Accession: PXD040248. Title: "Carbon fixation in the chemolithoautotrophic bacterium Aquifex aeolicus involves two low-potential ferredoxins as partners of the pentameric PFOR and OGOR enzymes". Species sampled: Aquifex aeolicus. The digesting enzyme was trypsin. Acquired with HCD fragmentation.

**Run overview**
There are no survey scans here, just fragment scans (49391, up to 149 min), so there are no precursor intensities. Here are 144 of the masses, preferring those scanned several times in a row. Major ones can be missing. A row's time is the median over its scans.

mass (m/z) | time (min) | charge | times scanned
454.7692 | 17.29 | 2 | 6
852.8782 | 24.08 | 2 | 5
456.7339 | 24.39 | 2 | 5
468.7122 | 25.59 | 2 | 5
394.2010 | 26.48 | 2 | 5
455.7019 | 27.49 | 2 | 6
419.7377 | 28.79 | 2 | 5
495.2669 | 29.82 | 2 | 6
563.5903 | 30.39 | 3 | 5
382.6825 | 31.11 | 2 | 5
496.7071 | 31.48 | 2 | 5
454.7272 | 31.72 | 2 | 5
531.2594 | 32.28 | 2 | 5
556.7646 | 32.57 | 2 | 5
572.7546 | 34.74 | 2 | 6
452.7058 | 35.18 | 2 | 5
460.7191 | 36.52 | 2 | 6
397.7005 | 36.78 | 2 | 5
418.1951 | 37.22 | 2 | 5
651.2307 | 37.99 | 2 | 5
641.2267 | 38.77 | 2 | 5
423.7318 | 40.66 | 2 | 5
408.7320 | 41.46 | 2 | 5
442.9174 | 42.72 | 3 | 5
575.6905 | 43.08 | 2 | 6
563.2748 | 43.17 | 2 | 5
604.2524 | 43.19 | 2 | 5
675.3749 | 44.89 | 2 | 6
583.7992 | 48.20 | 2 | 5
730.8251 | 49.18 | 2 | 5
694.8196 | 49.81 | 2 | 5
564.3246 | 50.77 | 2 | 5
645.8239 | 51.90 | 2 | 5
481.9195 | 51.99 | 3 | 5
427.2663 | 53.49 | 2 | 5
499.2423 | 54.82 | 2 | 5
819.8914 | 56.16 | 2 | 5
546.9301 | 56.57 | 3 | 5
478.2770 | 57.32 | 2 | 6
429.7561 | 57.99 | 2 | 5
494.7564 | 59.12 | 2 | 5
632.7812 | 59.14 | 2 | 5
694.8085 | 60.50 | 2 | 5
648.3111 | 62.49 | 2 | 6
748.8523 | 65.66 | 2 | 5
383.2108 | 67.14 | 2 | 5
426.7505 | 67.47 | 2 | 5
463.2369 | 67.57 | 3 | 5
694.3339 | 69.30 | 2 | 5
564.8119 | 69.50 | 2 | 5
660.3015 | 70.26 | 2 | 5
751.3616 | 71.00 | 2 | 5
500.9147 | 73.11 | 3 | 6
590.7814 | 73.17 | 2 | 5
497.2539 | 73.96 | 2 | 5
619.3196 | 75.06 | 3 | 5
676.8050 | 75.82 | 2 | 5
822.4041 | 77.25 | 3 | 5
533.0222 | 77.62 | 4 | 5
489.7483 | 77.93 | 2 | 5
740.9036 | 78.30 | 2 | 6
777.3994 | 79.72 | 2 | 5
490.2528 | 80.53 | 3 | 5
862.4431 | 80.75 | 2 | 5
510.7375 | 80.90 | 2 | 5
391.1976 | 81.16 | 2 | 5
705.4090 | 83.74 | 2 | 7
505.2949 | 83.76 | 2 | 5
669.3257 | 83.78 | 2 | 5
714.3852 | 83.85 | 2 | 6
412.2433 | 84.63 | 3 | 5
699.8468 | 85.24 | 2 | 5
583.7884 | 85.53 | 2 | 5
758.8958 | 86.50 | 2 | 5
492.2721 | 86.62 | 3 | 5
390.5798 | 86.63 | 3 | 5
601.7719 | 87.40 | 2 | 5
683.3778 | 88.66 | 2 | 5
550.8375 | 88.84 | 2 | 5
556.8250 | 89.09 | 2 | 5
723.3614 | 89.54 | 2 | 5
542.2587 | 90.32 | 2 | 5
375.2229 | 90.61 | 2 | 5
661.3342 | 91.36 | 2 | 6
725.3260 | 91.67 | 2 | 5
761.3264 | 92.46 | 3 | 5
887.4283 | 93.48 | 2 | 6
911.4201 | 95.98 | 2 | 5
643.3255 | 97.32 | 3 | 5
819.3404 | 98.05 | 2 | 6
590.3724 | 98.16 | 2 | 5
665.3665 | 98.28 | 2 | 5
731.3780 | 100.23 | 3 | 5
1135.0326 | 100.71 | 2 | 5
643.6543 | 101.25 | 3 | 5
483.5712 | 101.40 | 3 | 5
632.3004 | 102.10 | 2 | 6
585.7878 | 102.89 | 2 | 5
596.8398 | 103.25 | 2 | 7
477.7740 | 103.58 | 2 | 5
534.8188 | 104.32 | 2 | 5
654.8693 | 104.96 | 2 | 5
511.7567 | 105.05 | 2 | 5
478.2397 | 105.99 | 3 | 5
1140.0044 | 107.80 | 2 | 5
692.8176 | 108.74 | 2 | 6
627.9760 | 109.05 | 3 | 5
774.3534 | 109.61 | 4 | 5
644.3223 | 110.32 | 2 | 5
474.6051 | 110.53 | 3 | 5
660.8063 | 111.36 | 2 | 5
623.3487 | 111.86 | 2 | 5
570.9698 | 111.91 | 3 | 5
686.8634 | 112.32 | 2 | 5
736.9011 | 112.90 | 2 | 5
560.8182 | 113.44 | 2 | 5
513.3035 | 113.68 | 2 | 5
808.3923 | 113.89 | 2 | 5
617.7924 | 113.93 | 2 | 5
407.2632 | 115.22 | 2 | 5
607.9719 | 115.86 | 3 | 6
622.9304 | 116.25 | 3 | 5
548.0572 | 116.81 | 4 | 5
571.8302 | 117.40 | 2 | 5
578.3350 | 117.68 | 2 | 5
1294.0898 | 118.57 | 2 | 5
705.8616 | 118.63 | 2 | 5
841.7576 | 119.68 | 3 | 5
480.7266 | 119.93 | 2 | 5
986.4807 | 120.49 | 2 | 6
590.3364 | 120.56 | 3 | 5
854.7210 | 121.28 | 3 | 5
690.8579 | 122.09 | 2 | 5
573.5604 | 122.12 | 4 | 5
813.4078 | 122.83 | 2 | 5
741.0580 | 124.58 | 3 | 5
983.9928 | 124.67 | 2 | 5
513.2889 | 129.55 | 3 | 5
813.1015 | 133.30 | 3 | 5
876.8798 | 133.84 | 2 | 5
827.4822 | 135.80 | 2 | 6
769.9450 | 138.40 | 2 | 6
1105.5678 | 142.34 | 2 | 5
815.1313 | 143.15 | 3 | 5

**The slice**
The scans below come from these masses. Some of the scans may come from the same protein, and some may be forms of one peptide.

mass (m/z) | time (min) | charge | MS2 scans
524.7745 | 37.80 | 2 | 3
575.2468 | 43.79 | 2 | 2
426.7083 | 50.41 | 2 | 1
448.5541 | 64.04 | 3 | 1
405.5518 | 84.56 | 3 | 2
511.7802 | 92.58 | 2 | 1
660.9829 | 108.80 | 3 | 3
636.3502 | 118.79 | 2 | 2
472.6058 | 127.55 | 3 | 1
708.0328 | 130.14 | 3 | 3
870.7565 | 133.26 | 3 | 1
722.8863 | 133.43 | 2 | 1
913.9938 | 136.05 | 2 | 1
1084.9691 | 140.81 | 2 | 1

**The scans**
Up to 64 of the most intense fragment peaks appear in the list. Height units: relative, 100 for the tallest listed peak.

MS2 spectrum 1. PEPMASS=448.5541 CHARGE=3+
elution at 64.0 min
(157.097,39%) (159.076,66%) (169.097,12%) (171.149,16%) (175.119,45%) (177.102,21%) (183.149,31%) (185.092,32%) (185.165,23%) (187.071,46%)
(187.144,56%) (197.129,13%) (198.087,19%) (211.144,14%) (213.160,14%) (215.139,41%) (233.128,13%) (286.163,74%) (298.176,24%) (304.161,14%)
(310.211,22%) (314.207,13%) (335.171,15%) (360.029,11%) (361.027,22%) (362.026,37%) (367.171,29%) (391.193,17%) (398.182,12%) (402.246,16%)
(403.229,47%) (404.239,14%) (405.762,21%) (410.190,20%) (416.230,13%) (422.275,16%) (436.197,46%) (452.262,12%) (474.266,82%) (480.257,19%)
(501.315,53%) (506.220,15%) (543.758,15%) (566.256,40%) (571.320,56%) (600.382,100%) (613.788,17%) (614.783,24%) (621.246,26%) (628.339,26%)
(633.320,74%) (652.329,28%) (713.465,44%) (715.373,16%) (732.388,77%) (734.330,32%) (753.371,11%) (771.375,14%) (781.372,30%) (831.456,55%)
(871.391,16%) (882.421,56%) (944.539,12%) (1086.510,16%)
Matched peaks: 422.275 y3 +FKK | 652.329 y5 +DD | 781.372 y6 +E | 391.193 y6²⁺ | 882.421 y7 +T | 1086.510 y9 +GF | 543.758 y9²⁺ | 157.097 b2 +VG | 613.788 y11-H2O²⁺
Interpretation: VGTGFTEDDFKK
Match confidence: 90%
Alternative assignments: n/a
Looks chimeric with: GELTIVVGGDKEK (3+), giving 187.071 b2 | 633.320 y6 | 732.388 y7 | 831.456 y8 | 944.539 y9

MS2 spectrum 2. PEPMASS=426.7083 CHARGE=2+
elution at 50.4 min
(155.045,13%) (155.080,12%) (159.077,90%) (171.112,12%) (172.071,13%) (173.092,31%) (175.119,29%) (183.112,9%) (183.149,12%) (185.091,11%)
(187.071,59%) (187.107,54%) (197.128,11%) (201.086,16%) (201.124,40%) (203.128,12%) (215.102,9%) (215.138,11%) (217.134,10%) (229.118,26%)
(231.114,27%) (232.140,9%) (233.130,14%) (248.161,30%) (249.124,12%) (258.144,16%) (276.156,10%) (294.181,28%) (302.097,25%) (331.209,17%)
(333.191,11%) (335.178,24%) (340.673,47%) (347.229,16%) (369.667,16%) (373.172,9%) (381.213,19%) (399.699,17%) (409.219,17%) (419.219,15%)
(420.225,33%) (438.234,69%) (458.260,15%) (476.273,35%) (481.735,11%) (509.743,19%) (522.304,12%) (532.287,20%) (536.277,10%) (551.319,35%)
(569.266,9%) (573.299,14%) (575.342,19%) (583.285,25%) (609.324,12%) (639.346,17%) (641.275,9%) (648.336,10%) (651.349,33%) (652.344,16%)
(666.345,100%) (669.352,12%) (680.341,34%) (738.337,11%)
Matched peaks: 294.181 y2 +FK | 381.213 y3 +S | 438.234 y4 +G | 551.319 y5 +I | 666.345 y6 +D | 187.071 b2 +GE | 302.097 b3 +D | 420.225 y4-H2O | 648.336 y6-H2O | 159.077 a2 | 258.144 internal-IGS | 373.172 internal-DIGS
Interpretation: GEDIGSFK
Match confidence: 99%
Alternative assignments: n/a

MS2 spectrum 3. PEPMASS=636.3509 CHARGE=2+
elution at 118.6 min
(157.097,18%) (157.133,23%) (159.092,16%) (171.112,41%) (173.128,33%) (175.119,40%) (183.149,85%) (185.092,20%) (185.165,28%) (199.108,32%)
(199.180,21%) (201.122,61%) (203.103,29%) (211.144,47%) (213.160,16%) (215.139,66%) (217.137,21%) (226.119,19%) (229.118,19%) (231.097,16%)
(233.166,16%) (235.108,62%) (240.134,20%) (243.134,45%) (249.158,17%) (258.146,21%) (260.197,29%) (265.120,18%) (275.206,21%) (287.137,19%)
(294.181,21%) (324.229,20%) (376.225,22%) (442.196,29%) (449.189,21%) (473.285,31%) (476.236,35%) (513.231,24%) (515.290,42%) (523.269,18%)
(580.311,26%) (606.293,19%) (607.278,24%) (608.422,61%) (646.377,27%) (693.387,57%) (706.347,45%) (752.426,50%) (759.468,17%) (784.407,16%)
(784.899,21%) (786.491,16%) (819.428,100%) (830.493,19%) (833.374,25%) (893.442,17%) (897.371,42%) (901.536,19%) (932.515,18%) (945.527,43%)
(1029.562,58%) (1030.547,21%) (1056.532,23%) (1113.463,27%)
Matched peaks: 476.236 y4 | 607.278 y5 +M | 706.347 y6 +V | 819.428 y7 +L | 932.515 y8 +I | 1029.562 y9 +P | 515.290 y9²⁺ | 243.134 b2 +LE | 258.146 y2-H2O | 215.139 a2 | 324.229 internal-PIL
Interpretation: LEPILVMAEEK
Match confidence: 99%
Alternative assignments: n/a

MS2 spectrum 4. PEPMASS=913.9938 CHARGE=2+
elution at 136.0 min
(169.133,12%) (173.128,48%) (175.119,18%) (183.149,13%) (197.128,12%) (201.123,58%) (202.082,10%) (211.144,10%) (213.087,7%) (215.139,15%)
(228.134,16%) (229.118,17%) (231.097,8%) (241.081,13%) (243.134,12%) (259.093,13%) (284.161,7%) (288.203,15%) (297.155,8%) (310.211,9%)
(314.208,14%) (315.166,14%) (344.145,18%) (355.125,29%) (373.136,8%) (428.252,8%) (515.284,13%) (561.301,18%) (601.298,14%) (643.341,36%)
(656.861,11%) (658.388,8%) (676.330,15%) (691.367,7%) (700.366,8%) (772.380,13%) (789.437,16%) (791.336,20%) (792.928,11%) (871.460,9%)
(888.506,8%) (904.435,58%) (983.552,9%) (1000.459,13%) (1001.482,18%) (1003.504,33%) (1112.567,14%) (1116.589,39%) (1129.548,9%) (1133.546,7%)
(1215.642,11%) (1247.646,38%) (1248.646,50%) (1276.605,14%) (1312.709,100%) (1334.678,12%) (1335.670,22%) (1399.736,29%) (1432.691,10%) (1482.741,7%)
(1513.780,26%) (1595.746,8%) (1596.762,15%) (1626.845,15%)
Matched peaks: 175.119 y1 +R | 561.301 y5 | 676.330 y6 +D | 904.435 y8 +LD | 1003.504 y9 +V | 1116.589 y10 +L | 1215.642 y11 +V | 1312.709 y12 +P | 656.861 y12²⁺ | 1399.736 y13 +S | 700.366 y13²⁺ | 1513.780 y14 +N | 1626.845 y15 +L | 201.123 b2 +TV | 314.208 b3 +L | 428.252 b4 +N | 515.284 b5 +S | 691.367 y13-H2O²⁺ | 173.128 a2 | 169.133 internal-PV-CO | 197.128 internal-PV | 202.082 internal-NS | 228.134 internal-LN | 229.118 internal-LD | 284.161 internal-SPV | 297.155 internal-LNS-H2O | 310.211 internal-PVL | 315.166 internal-LNS | 344.145 internal-LDD
Interpretation: TVLNSPVLVLDDLGSER
Match confidence: 99%
Alternative assignments: n/a
Looks chimeric with: EENVGDFTLHYGVFEEVEPEELR (3+), giving 259.093 b2 | 288.203 y2 | 373.136 b3 | 643.341 y5 | 772.380 y6 | 1276.605 y10 | 1432.691 y12

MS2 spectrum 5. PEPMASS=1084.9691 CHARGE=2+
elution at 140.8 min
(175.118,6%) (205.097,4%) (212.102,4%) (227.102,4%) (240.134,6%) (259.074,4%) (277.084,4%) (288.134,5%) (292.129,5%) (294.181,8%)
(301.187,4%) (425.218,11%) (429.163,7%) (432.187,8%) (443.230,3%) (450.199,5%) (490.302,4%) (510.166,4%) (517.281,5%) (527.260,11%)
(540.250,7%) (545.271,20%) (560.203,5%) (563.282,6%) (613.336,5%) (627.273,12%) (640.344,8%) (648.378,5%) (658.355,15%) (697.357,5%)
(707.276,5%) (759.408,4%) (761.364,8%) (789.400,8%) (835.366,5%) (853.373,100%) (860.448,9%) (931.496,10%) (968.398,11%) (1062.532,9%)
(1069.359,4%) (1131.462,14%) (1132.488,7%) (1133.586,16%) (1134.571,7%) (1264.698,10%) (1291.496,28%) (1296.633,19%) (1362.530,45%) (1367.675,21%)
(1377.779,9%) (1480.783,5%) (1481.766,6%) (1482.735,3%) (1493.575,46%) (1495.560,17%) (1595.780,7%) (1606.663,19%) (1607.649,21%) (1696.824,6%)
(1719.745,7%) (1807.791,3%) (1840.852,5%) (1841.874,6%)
Matched peaks: 294.181 y2 +FK | 425.218 y3 +M | 540.250 y4 +D | 627.273 y5 +S | 853.373 y7 +PE | 968.398 y8 +D | 1131.462 y9 +Y | 1291.496 y10 +C(+57.02) | 1362.530 y11 +A | 1493.575 y12 +M | 1606.663 y13 +L | 1719.745 y14 +L | 450.199 b5 | 563.282 b6 +L | 835.366 y7-H2O | 288.134 b3-H2O | 432.187 b5-H2O | 545.271 b6-H2O | 658.355 b7-H2O | 789.400 b8-H2O | 205.097 internal-FG | 227.102 internal-PE | 292.129 internal-FGS | 429.163 internal-DPES | 510.166 internal-AC(+57.02)YD | 560.203 internal-PESDM
Interpretation: GTFGSLLMAC(+57.02)YDPESDMFK
Match confidence: 99%
Alternative assignments: n/a

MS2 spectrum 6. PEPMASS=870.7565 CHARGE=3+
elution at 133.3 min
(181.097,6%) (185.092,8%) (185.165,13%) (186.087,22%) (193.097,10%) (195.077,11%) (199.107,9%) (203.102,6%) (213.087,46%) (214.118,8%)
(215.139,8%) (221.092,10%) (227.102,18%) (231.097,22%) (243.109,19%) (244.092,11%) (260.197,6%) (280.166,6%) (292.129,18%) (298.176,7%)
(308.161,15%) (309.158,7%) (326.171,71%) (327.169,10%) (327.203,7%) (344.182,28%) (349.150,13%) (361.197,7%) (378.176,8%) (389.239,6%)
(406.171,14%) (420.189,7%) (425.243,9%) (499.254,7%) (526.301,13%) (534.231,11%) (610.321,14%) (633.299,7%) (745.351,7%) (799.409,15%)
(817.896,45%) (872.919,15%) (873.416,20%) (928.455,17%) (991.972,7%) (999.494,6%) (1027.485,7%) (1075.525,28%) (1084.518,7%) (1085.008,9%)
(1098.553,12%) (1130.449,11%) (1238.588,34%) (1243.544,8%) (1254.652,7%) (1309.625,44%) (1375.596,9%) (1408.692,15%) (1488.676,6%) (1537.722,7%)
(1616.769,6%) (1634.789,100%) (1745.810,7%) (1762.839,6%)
Matched peaks: none
Interpretation: unidentified

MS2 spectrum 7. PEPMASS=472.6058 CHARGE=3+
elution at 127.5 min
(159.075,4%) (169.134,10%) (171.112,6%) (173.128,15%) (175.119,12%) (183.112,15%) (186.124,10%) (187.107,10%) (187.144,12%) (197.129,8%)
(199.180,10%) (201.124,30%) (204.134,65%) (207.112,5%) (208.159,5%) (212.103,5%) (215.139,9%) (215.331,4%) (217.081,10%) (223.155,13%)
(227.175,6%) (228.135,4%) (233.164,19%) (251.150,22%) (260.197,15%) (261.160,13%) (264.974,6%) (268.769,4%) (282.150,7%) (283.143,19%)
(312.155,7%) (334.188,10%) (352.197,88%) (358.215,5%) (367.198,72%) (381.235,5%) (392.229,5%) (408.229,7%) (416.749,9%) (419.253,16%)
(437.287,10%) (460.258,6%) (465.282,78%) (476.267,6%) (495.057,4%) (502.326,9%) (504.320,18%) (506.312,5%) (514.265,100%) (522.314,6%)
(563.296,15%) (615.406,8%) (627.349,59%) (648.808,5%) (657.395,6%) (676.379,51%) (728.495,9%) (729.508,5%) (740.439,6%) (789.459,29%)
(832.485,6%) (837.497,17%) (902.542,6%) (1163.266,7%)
Matched peaks: 204.134 y2 +GK | 367.198 y3 +Y | 514.265 y4 +F | 627.349 y5 +L | 740.439 y6 +L | 476.267 y9²⁺ +PGG | 215.139 b2 +TL | 352.197 b3 +H | 465.282 b4 +I | 676.379 b7 +PGG | 789.459 b8 +L | 902.542 b9 +L | 186.124 y2-H2O | 187.107 y2-NH3 | 197.129 b2-H2O | 334.188 b3-H2O | 187.144 a2 | 437.287 a4 | 171.112 internal-GL | 199.180 internal-LL-CO | 212.103 internal-PGG | 223.155 internal-LH-CO | 227.175 internal-LL | 228.135 internal-GGL | 233.164 internal-LF-CO | 251.150 internal-LH | 261.160 internal-LF
Interpretation: TLHIPGGLLFYGK
Match confidence: 99%
Alternative assignments: n/a

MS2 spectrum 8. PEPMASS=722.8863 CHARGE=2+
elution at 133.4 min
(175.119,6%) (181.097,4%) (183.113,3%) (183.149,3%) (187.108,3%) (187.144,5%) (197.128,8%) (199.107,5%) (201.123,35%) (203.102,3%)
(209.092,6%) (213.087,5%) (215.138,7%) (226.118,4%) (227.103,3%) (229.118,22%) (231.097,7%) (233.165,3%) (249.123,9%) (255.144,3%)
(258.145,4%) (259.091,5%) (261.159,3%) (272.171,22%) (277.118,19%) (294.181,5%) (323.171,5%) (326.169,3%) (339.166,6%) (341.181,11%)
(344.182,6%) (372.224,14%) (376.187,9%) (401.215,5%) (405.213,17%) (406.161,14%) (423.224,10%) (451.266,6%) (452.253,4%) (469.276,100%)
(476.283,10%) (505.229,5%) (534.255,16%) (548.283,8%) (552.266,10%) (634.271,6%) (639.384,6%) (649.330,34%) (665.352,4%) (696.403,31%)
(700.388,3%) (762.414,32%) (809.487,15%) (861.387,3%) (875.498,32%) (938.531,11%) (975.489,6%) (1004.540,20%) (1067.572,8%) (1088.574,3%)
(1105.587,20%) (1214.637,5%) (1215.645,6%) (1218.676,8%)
Matched peaks: 175.119 y1 +R | 272.171 y2 +P | 401.215 y3 +E | 548.283 y4 +F | 649.330 y5 +T | 762.414 y6 +I | 875.498 y7 +L | 1004.540 y8 +E | 1105.587 y9 +T | 1218.676 y10 +L | 227.103 b2 +EP | 255.144 y2-NH3 | 209.092 b2-H2O | 423.224 b4-H2O | 552.266 b5-H2O | 665.352 b6-H2O | 199.107 a2 | 326.169 internal-LTE-H2O | 344.182 internal-LTE
Interpretation: EPLTELITFEPR
Match confidence: 99%
Alternative assignments: n/a
Looks chimeric with: DIFEELGGLPPQK (2+), giving 229.118 b2 | 372.224 y3 | 376.187 b3 | 469.276 y4 | 505.229 b4 | 634.271 b5 | 639.384 y6 | 696.403 y7 | 809.487 y8 | 938.531 y9 | 1067.572 y10 | 1214.637 y11

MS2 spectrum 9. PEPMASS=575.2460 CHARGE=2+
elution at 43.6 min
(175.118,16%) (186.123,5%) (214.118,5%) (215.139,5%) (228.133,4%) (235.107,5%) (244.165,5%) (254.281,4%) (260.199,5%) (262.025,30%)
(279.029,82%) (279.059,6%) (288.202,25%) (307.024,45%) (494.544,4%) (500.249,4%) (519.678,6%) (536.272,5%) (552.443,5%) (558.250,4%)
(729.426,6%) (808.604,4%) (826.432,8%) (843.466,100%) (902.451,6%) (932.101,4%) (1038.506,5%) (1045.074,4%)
Matched peaks: none
Interpretation: not identified

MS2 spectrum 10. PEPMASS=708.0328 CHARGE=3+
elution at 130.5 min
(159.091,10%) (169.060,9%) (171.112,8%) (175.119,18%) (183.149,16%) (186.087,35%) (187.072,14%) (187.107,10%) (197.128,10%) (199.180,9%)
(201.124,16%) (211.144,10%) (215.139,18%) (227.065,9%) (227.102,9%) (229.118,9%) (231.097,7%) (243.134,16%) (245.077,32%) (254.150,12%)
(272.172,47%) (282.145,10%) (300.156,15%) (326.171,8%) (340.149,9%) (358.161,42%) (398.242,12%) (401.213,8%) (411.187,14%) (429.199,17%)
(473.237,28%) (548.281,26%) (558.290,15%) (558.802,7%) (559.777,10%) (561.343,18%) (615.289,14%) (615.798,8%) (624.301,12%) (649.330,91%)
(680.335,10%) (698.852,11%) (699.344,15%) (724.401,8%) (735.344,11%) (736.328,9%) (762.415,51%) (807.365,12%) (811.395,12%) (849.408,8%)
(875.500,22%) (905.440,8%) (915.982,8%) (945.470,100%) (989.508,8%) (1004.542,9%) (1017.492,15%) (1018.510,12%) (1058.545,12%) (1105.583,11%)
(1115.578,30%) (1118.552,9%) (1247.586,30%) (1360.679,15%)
Compared with scan 8, the neutral mass is about 677.32 Da heavier. Shared peaks include that scan's y2, y3, y4, y5, y6, y7, y8 and y9.
Matched peaks: 175.119 y1 +R | 272.172 y2 +P | 401.213 y3 +E | 548.281 y4 +F | 649.330 y5 +T | 762.415 y6 +I | 875.500 y7 +L | 1004.542 y8 +E | 1105.583 y9 +T | 915.982 y15²⁺ | 807.365 b7 | 1017.492 b9 +PL | 1118.552 b10 +T | 559.777 b10²⁺ | 1247.586 b11 +E | 624.301 b11²⁺ | 1360.679 b12 +L | 615.289 b11-H2O²⁺ | 989.508 a9
Interpretation: GAYTEREPLTELITFEPR
Match confidence: 99%
Alternative assignments: n/a

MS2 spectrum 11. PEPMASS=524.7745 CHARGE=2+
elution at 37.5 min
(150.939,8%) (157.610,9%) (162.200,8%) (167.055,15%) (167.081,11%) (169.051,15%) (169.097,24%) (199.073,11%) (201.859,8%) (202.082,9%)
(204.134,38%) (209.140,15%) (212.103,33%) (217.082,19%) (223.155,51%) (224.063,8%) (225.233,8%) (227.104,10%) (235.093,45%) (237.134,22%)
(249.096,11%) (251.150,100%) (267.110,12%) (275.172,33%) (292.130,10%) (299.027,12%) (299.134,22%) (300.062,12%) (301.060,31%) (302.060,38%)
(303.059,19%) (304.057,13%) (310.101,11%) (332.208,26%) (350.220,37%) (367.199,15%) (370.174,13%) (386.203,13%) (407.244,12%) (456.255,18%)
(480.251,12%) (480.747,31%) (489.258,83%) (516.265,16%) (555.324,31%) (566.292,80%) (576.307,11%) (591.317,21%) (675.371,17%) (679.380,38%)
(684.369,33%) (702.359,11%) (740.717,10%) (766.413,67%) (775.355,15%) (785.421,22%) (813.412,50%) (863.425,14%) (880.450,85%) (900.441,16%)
Matched peaks: 204.134 y2 +GK | 275.172 y3 +A | 566.292 y5 +YQ | 679.380 y6 +I | 766.413 y7 +S | 880.450 y8 +N | 489.258 y9²⁺ +P | 169.097 b2 +AP | 370.174 b4 +NS | 386.203 y4-NH3 | 863.425 y8-NH3 | 480.251 y9-H2O²⁺ | 480.747 y9-NH3²⁺ | 516.265 prec-NH3²⁺ | 299.134 internal-PNS
Interpretation: APNSIYQAGK
Match confidence: 99%
Alternative assignments: n/a

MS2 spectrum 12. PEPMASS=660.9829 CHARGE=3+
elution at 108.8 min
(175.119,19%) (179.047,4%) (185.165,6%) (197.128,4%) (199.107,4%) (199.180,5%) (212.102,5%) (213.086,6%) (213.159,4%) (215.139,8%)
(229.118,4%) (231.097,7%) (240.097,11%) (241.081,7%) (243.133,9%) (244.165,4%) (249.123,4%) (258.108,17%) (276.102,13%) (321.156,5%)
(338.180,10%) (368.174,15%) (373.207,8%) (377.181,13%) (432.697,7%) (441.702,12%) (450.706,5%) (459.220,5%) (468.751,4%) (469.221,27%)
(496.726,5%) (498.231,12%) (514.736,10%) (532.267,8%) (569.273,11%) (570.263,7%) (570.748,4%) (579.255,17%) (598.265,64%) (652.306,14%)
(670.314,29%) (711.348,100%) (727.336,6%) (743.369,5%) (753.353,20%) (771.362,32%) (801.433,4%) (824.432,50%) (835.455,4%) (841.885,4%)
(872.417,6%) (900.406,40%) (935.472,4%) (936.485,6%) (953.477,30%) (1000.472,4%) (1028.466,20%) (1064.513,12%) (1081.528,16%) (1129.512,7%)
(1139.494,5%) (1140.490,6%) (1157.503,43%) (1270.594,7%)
Matched peaks: 175.119 y1 +R | 338.180 y2 +Y | 469.221 y3 +M | 598.265 y4 +E | 711.348 y5 +I | 824.432 y6 +I | 953.477 y7 +E | 1081.528 y8 +Q | 498.231 b4 | 569.273 b5 +A | 670.314 b6 +T | 771.362 b7 +T | 900.406 b8 +E | 450.706 b8²⁺ | 1028.466 b9 +Q | 514.736 b9²⁺ | 1157.503 b10 +E | 579.255 b10²⁺ | 1270.594 b11 +I | 321.156 y2-NH3 | 935.472 y7-H2O | 1064.513 y8-NH3 | 532.267 y8-H2O²⁺ | 652.306 b6-H2O | 753.353 b7-H2O | 377.181 b7-H2O²⁺ | 441.702 b8-H2O²⁺ | 1139.494 b10-H2O | 1140.490 b10-NH3 | 570.748 b10-NH3²⁺ | 743.369 a7 | 1000.472 a9 | 1129.512 a10 | 213.086 internal-TE-H2O | 215.139 internal-EI-CO | 231.097 internal-TE | 240.097 internal-EQ-H2O | 243.133 internal-EI | 258.108 internal-EQ
Interpretation: RPEDATTEQEIIEMYR
Match confidence: 99%
Alternative assignments: n/a

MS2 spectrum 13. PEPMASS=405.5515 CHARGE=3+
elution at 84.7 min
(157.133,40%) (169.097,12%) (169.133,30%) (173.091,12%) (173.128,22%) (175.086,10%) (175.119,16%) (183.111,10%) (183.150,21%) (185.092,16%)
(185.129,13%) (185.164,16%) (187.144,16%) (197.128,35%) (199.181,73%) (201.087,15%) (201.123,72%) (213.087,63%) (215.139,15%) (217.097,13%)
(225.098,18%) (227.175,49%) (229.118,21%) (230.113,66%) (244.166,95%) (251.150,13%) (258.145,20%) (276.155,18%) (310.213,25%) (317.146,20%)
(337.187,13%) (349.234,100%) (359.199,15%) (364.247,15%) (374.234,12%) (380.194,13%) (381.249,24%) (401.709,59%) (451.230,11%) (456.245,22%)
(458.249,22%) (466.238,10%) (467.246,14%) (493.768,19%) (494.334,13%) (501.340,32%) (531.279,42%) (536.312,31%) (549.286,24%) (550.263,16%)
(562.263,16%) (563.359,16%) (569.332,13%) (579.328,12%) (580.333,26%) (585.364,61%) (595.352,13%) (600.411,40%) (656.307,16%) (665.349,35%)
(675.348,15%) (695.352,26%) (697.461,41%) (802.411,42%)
Matched peaks: none
Interpretation: no peptide assigned

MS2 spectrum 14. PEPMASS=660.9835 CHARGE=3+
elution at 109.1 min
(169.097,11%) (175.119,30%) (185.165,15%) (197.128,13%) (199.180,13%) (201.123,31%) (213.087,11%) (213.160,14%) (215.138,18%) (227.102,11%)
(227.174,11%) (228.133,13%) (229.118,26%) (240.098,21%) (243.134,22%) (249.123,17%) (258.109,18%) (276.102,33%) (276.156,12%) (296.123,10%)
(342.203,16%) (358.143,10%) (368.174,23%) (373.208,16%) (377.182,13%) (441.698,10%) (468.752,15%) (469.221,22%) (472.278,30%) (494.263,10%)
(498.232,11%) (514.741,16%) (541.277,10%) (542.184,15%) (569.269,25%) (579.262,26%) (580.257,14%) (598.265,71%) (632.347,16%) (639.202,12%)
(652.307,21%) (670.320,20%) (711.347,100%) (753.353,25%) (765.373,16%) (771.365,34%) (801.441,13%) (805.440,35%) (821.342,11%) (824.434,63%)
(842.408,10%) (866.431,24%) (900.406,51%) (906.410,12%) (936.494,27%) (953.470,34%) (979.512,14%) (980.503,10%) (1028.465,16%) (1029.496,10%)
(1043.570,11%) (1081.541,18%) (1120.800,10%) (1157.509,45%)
The same precursor as scan 12 and at about the same time. Recurring here: scan 12's b10²⁺, y1, y3, y4, y5, y6, y7 and y8.
Matched peaks: 175.119 y1 +R | 469.221 y3 +MY | 598.265 y4 +E | 711.347 y5 +I | 824.434 y6 +I | 953.470 y7 +E | 1081.541 y8 +Q | 541.277 y8²⁺ | 498.232 b4 | 569.269 b5 +A | 670.320 b6 +T | 771.365 b7 +T | 900.406 b8 +E | 1028.465 b9 +Q | 514.741 b9²⁺ | 1157.509 b10 +E | 579.262 b10²⁺ | 580.257 y4-H2O | 652.307 b6-H2O | 753.353 b7-H2O | 377.182 b7-H2O²⁺ | 441.698 b8-H2O²⁺ | 199.180 internal-II-CO | 215.138 internal-EI-CO | 227.102 internal-PE | 227.174 internal-II | 240.098 internal-EQ-H2O | 243.134 internal-EI | 258.109 internal-EQ
Interpretation: RPEDATTEQEIIEMYR
Match confidence: 99%
Alternative assignments: n/a

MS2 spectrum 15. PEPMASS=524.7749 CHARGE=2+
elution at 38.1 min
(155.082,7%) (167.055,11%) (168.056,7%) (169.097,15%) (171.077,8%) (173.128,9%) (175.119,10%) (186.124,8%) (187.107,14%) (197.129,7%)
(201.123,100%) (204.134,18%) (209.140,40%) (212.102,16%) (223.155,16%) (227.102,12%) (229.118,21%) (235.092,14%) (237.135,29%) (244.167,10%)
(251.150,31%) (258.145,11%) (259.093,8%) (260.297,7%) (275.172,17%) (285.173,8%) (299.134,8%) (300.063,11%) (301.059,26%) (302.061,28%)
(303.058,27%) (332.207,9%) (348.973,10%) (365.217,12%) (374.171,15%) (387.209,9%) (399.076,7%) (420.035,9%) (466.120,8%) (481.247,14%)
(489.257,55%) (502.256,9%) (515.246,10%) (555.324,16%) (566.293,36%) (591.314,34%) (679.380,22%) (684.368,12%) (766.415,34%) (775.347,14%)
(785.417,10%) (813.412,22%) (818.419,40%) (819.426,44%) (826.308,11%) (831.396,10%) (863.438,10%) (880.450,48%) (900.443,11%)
The same precursor as scan 11. Shared peaks include that scan's b2, y2, y3, y5, y6, y7, y8 and y9²⁺.
Matched peaks: 204.134 y2 +GK | 275.172 y3 +A | 566.293 y5 +YQ | 679.380 y6 +I | 766.415 y7 +S | 880.450 y8 +N | 489.257 y9²⁺ +P | 169.097 b2 +AP | 186.124 y2-H2O | 187.107 y2-NH3 | 258.145 y3-NH3 | 863.438 y8-NH3 | 299.134 internal-PNS
Interpretation: APNSIYQAGK
Match confidence: 99%
Alternative assignments: n/a

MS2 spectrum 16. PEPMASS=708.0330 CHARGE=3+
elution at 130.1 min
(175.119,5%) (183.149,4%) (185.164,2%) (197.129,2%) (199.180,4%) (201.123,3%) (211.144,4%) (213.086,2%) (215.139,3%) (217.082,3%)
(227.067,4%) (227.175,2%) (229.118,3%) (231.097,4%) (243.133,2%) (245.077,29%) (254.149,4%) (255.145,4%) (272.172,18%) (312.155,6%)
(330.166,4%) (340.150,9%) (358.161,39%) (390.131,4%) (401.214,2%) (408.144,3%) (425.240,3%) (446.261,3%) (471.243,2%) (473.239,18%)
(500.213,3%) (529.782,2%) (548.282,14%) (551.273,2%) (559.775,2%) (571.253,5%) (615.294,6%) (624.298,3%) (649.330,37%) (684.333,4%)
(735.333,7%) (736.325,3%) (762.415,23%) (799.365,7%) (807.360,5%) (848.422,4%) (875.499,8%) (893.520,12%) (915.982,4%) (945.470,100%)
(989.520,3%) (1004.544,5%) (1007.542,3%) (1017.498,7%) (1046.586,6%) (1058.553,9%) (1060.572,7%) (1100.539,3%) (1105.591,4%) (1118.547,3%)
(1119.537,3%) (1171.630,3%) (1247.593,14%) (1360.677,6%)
The same precursor as scan 10 and at about the same time. Recurring here: that scan's y3, y4, y5, y6, y7, y8, y9 and y15²⁺.
Matched peaks: 175.119 y1 +R | 272.172 y2 +P | 401.214 y3 +E | 548.282 y4 +F | 649.330 y5 +T | 762.415 y6 +I | 875.499 y7 +L | 1004.544 y8 +E | 1105.591 y9 +T | 915.982 y15²⁺ | 807.360 b7 | 1017.498 b9 +PL | 1118.547 b10 +T | 559.775 b10²⁺ | 1247.593 b11 +E | 624.298 b11²⁺ | 1360.677 b12 +L | 255.145 y2-NH3 | 1100.539 b10-H2O | 615.294 b11-H2O²⁺
Interpretation: GAYTEREPLTELITFEPR
Match confidence: 99%
Alternative assignments: n/a

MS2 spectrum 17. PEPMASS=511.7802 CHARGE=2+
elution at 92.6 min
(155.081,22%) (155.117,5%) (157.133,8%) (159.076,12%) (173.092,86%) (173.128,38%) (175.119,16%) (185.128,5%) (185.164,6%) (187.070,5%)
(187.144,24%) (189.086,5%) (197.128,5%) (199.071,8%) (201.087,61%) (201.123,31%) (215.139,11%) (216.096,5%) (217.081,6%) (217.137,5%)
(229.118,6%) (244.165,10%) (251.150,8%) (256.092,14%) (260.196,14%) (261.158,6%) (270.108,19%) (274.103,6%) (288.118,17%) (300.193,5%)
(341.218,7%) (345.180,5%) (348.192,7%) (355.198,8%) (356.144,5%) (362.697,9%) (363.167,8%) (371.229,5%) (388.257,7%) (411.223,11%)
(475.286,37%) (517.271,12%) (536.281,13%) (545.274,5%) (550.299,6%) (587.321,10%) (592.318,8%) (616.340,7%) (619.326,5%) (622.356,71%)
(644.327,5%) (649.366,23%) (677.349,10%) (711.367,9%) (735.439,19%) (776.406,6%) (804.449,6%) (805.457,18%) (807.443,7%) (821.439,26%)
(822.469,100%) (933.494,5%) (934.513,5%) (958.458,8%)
Matched peaks: 260.196 y2 +LK | 388.257 y3 +Q | 475.286 y4 +S | 622.356 y5 +F | 735.439 y6 +L | 822.469 y7 +S | 201.087 b2 +AE | 288.118 b3 +S | 371.229 y3-NH3 | 933.494 y8-H2O | 270.108 b3-H2O | 173.092 a2 | 173.128 internal-SL-CO | 189.086 internal-ES-CO | 199.071 internal-ES-H2O | 201.123 internal-SL | 216.096 internal-SQ | 217.081 internal-ES | 261.158 internal-LF | 348.192 internal-SLF | 363.167 internal-FSQ
Interpretation: AESLFSQLK
Match confidence: 99%
Alternative assignments: n/a

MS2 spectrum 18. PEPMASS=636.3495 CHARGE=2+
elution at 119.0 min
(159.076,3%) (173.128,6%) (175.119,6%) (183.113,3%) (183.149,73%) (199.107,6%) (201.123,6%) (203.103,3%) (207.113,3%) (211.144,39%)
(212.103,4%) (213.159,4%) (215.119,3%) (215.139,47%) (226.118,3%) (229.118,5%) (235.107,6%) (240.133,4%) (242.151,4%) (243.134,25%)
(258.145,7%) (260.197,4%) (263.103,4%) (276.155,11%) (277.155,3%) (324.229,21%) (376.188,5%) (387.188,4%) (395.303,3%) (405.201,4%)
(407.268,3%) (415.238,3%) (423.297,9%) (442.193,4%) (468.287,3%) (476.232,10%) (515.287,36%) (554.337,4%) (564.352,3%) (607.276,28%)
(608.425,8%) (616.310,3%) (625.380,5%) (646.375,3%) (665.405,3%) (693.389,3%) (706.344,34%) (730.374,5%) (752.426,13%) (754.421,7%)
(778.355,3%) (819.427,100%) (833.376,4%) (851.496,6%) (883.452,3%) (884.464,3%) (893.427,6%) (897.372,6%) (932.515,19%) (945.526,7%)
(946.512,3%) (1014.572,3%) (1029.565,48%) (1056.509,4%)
Same precursor as scan 3 and at about the same time. Recurring here: scan 3's b2, y4, y5, y6, y7, y8, y9 and y9²⁺.
Matched peaks: 276.155 y2 +EK | 405.201 y3 +E | 476.232 y4 +A | 607.276 y5 +M | 706.344 y6 +V | 819.427 y7 +L | 932.515 y8 +I | 1029.565 y9 +P | 515.287 y9²⁺ | 243.134 b2 +LE | 258.145 y2-H2O | 387.188 y3-H2O | 215.139 a2 | 183.149 internal-PI-CO | 211.144 internal-PI | 213.159 internal-LV | 324.229 internal-PIL | 415.238 internal-LVMA | 423.297 internal-PILV | 554.337 internal-PILVM
Interpretation: LEPILVMAEEK
Match confidence: 99%
Alternative assignments: n/a

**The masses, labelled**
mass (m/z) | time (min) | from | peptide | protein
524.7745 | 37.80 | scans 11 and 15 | APNSIYQAGK | lig
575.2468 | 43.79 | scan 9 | unassigned | -
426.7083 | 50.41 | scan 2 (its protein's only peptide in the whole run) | GEDIGSFK | aq_1627 (rests on one peptide)
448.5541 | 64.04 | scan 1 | VGTGFTEDDFKK | lig
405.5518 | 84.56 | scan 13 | unassigned | -
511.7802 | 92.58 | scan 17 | AESLFSQLK | aq_532
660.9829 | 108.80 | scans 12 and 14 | RPEDATTEQEIIEMYR | lig
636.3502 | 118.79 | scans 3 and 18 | LEPILVMAEEK | aq_532
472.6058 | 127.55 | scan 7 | TLHIPGGLLFYGK | AAA+ ATPase domain-containing protein (O67486)
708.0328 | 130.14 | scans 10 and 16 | GAYTEREPLTELITFEPR | aq_532
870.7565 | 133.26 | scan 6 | unassigned | -
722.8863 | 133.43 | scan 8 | EPLTELITFEPR | aq_532
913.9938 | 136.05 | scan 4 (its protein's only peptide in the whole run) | TVLNSPVLVLDDLGSER | dnaC (rests on one peptide)
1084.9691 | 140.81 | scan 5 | GTFGSLLMAC(+57.02)YDPESDMFK | lig

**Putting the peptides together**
- Scans 1, 5, 11, 12, 14 and 15: 4 peptides of Probable DNA ligase (lig, O67398). These scans cover residues 406-415, 451-469, 474-485 and 560-575 of its 584 residues.
- Scans 3, 8, 10, 16, 17 and 18: 4 peptides of Uncharacterized protein aq_532 (aq_532, O66814). These scans cover residues 25-33, 84-101 and 186-196 of its 221 residues.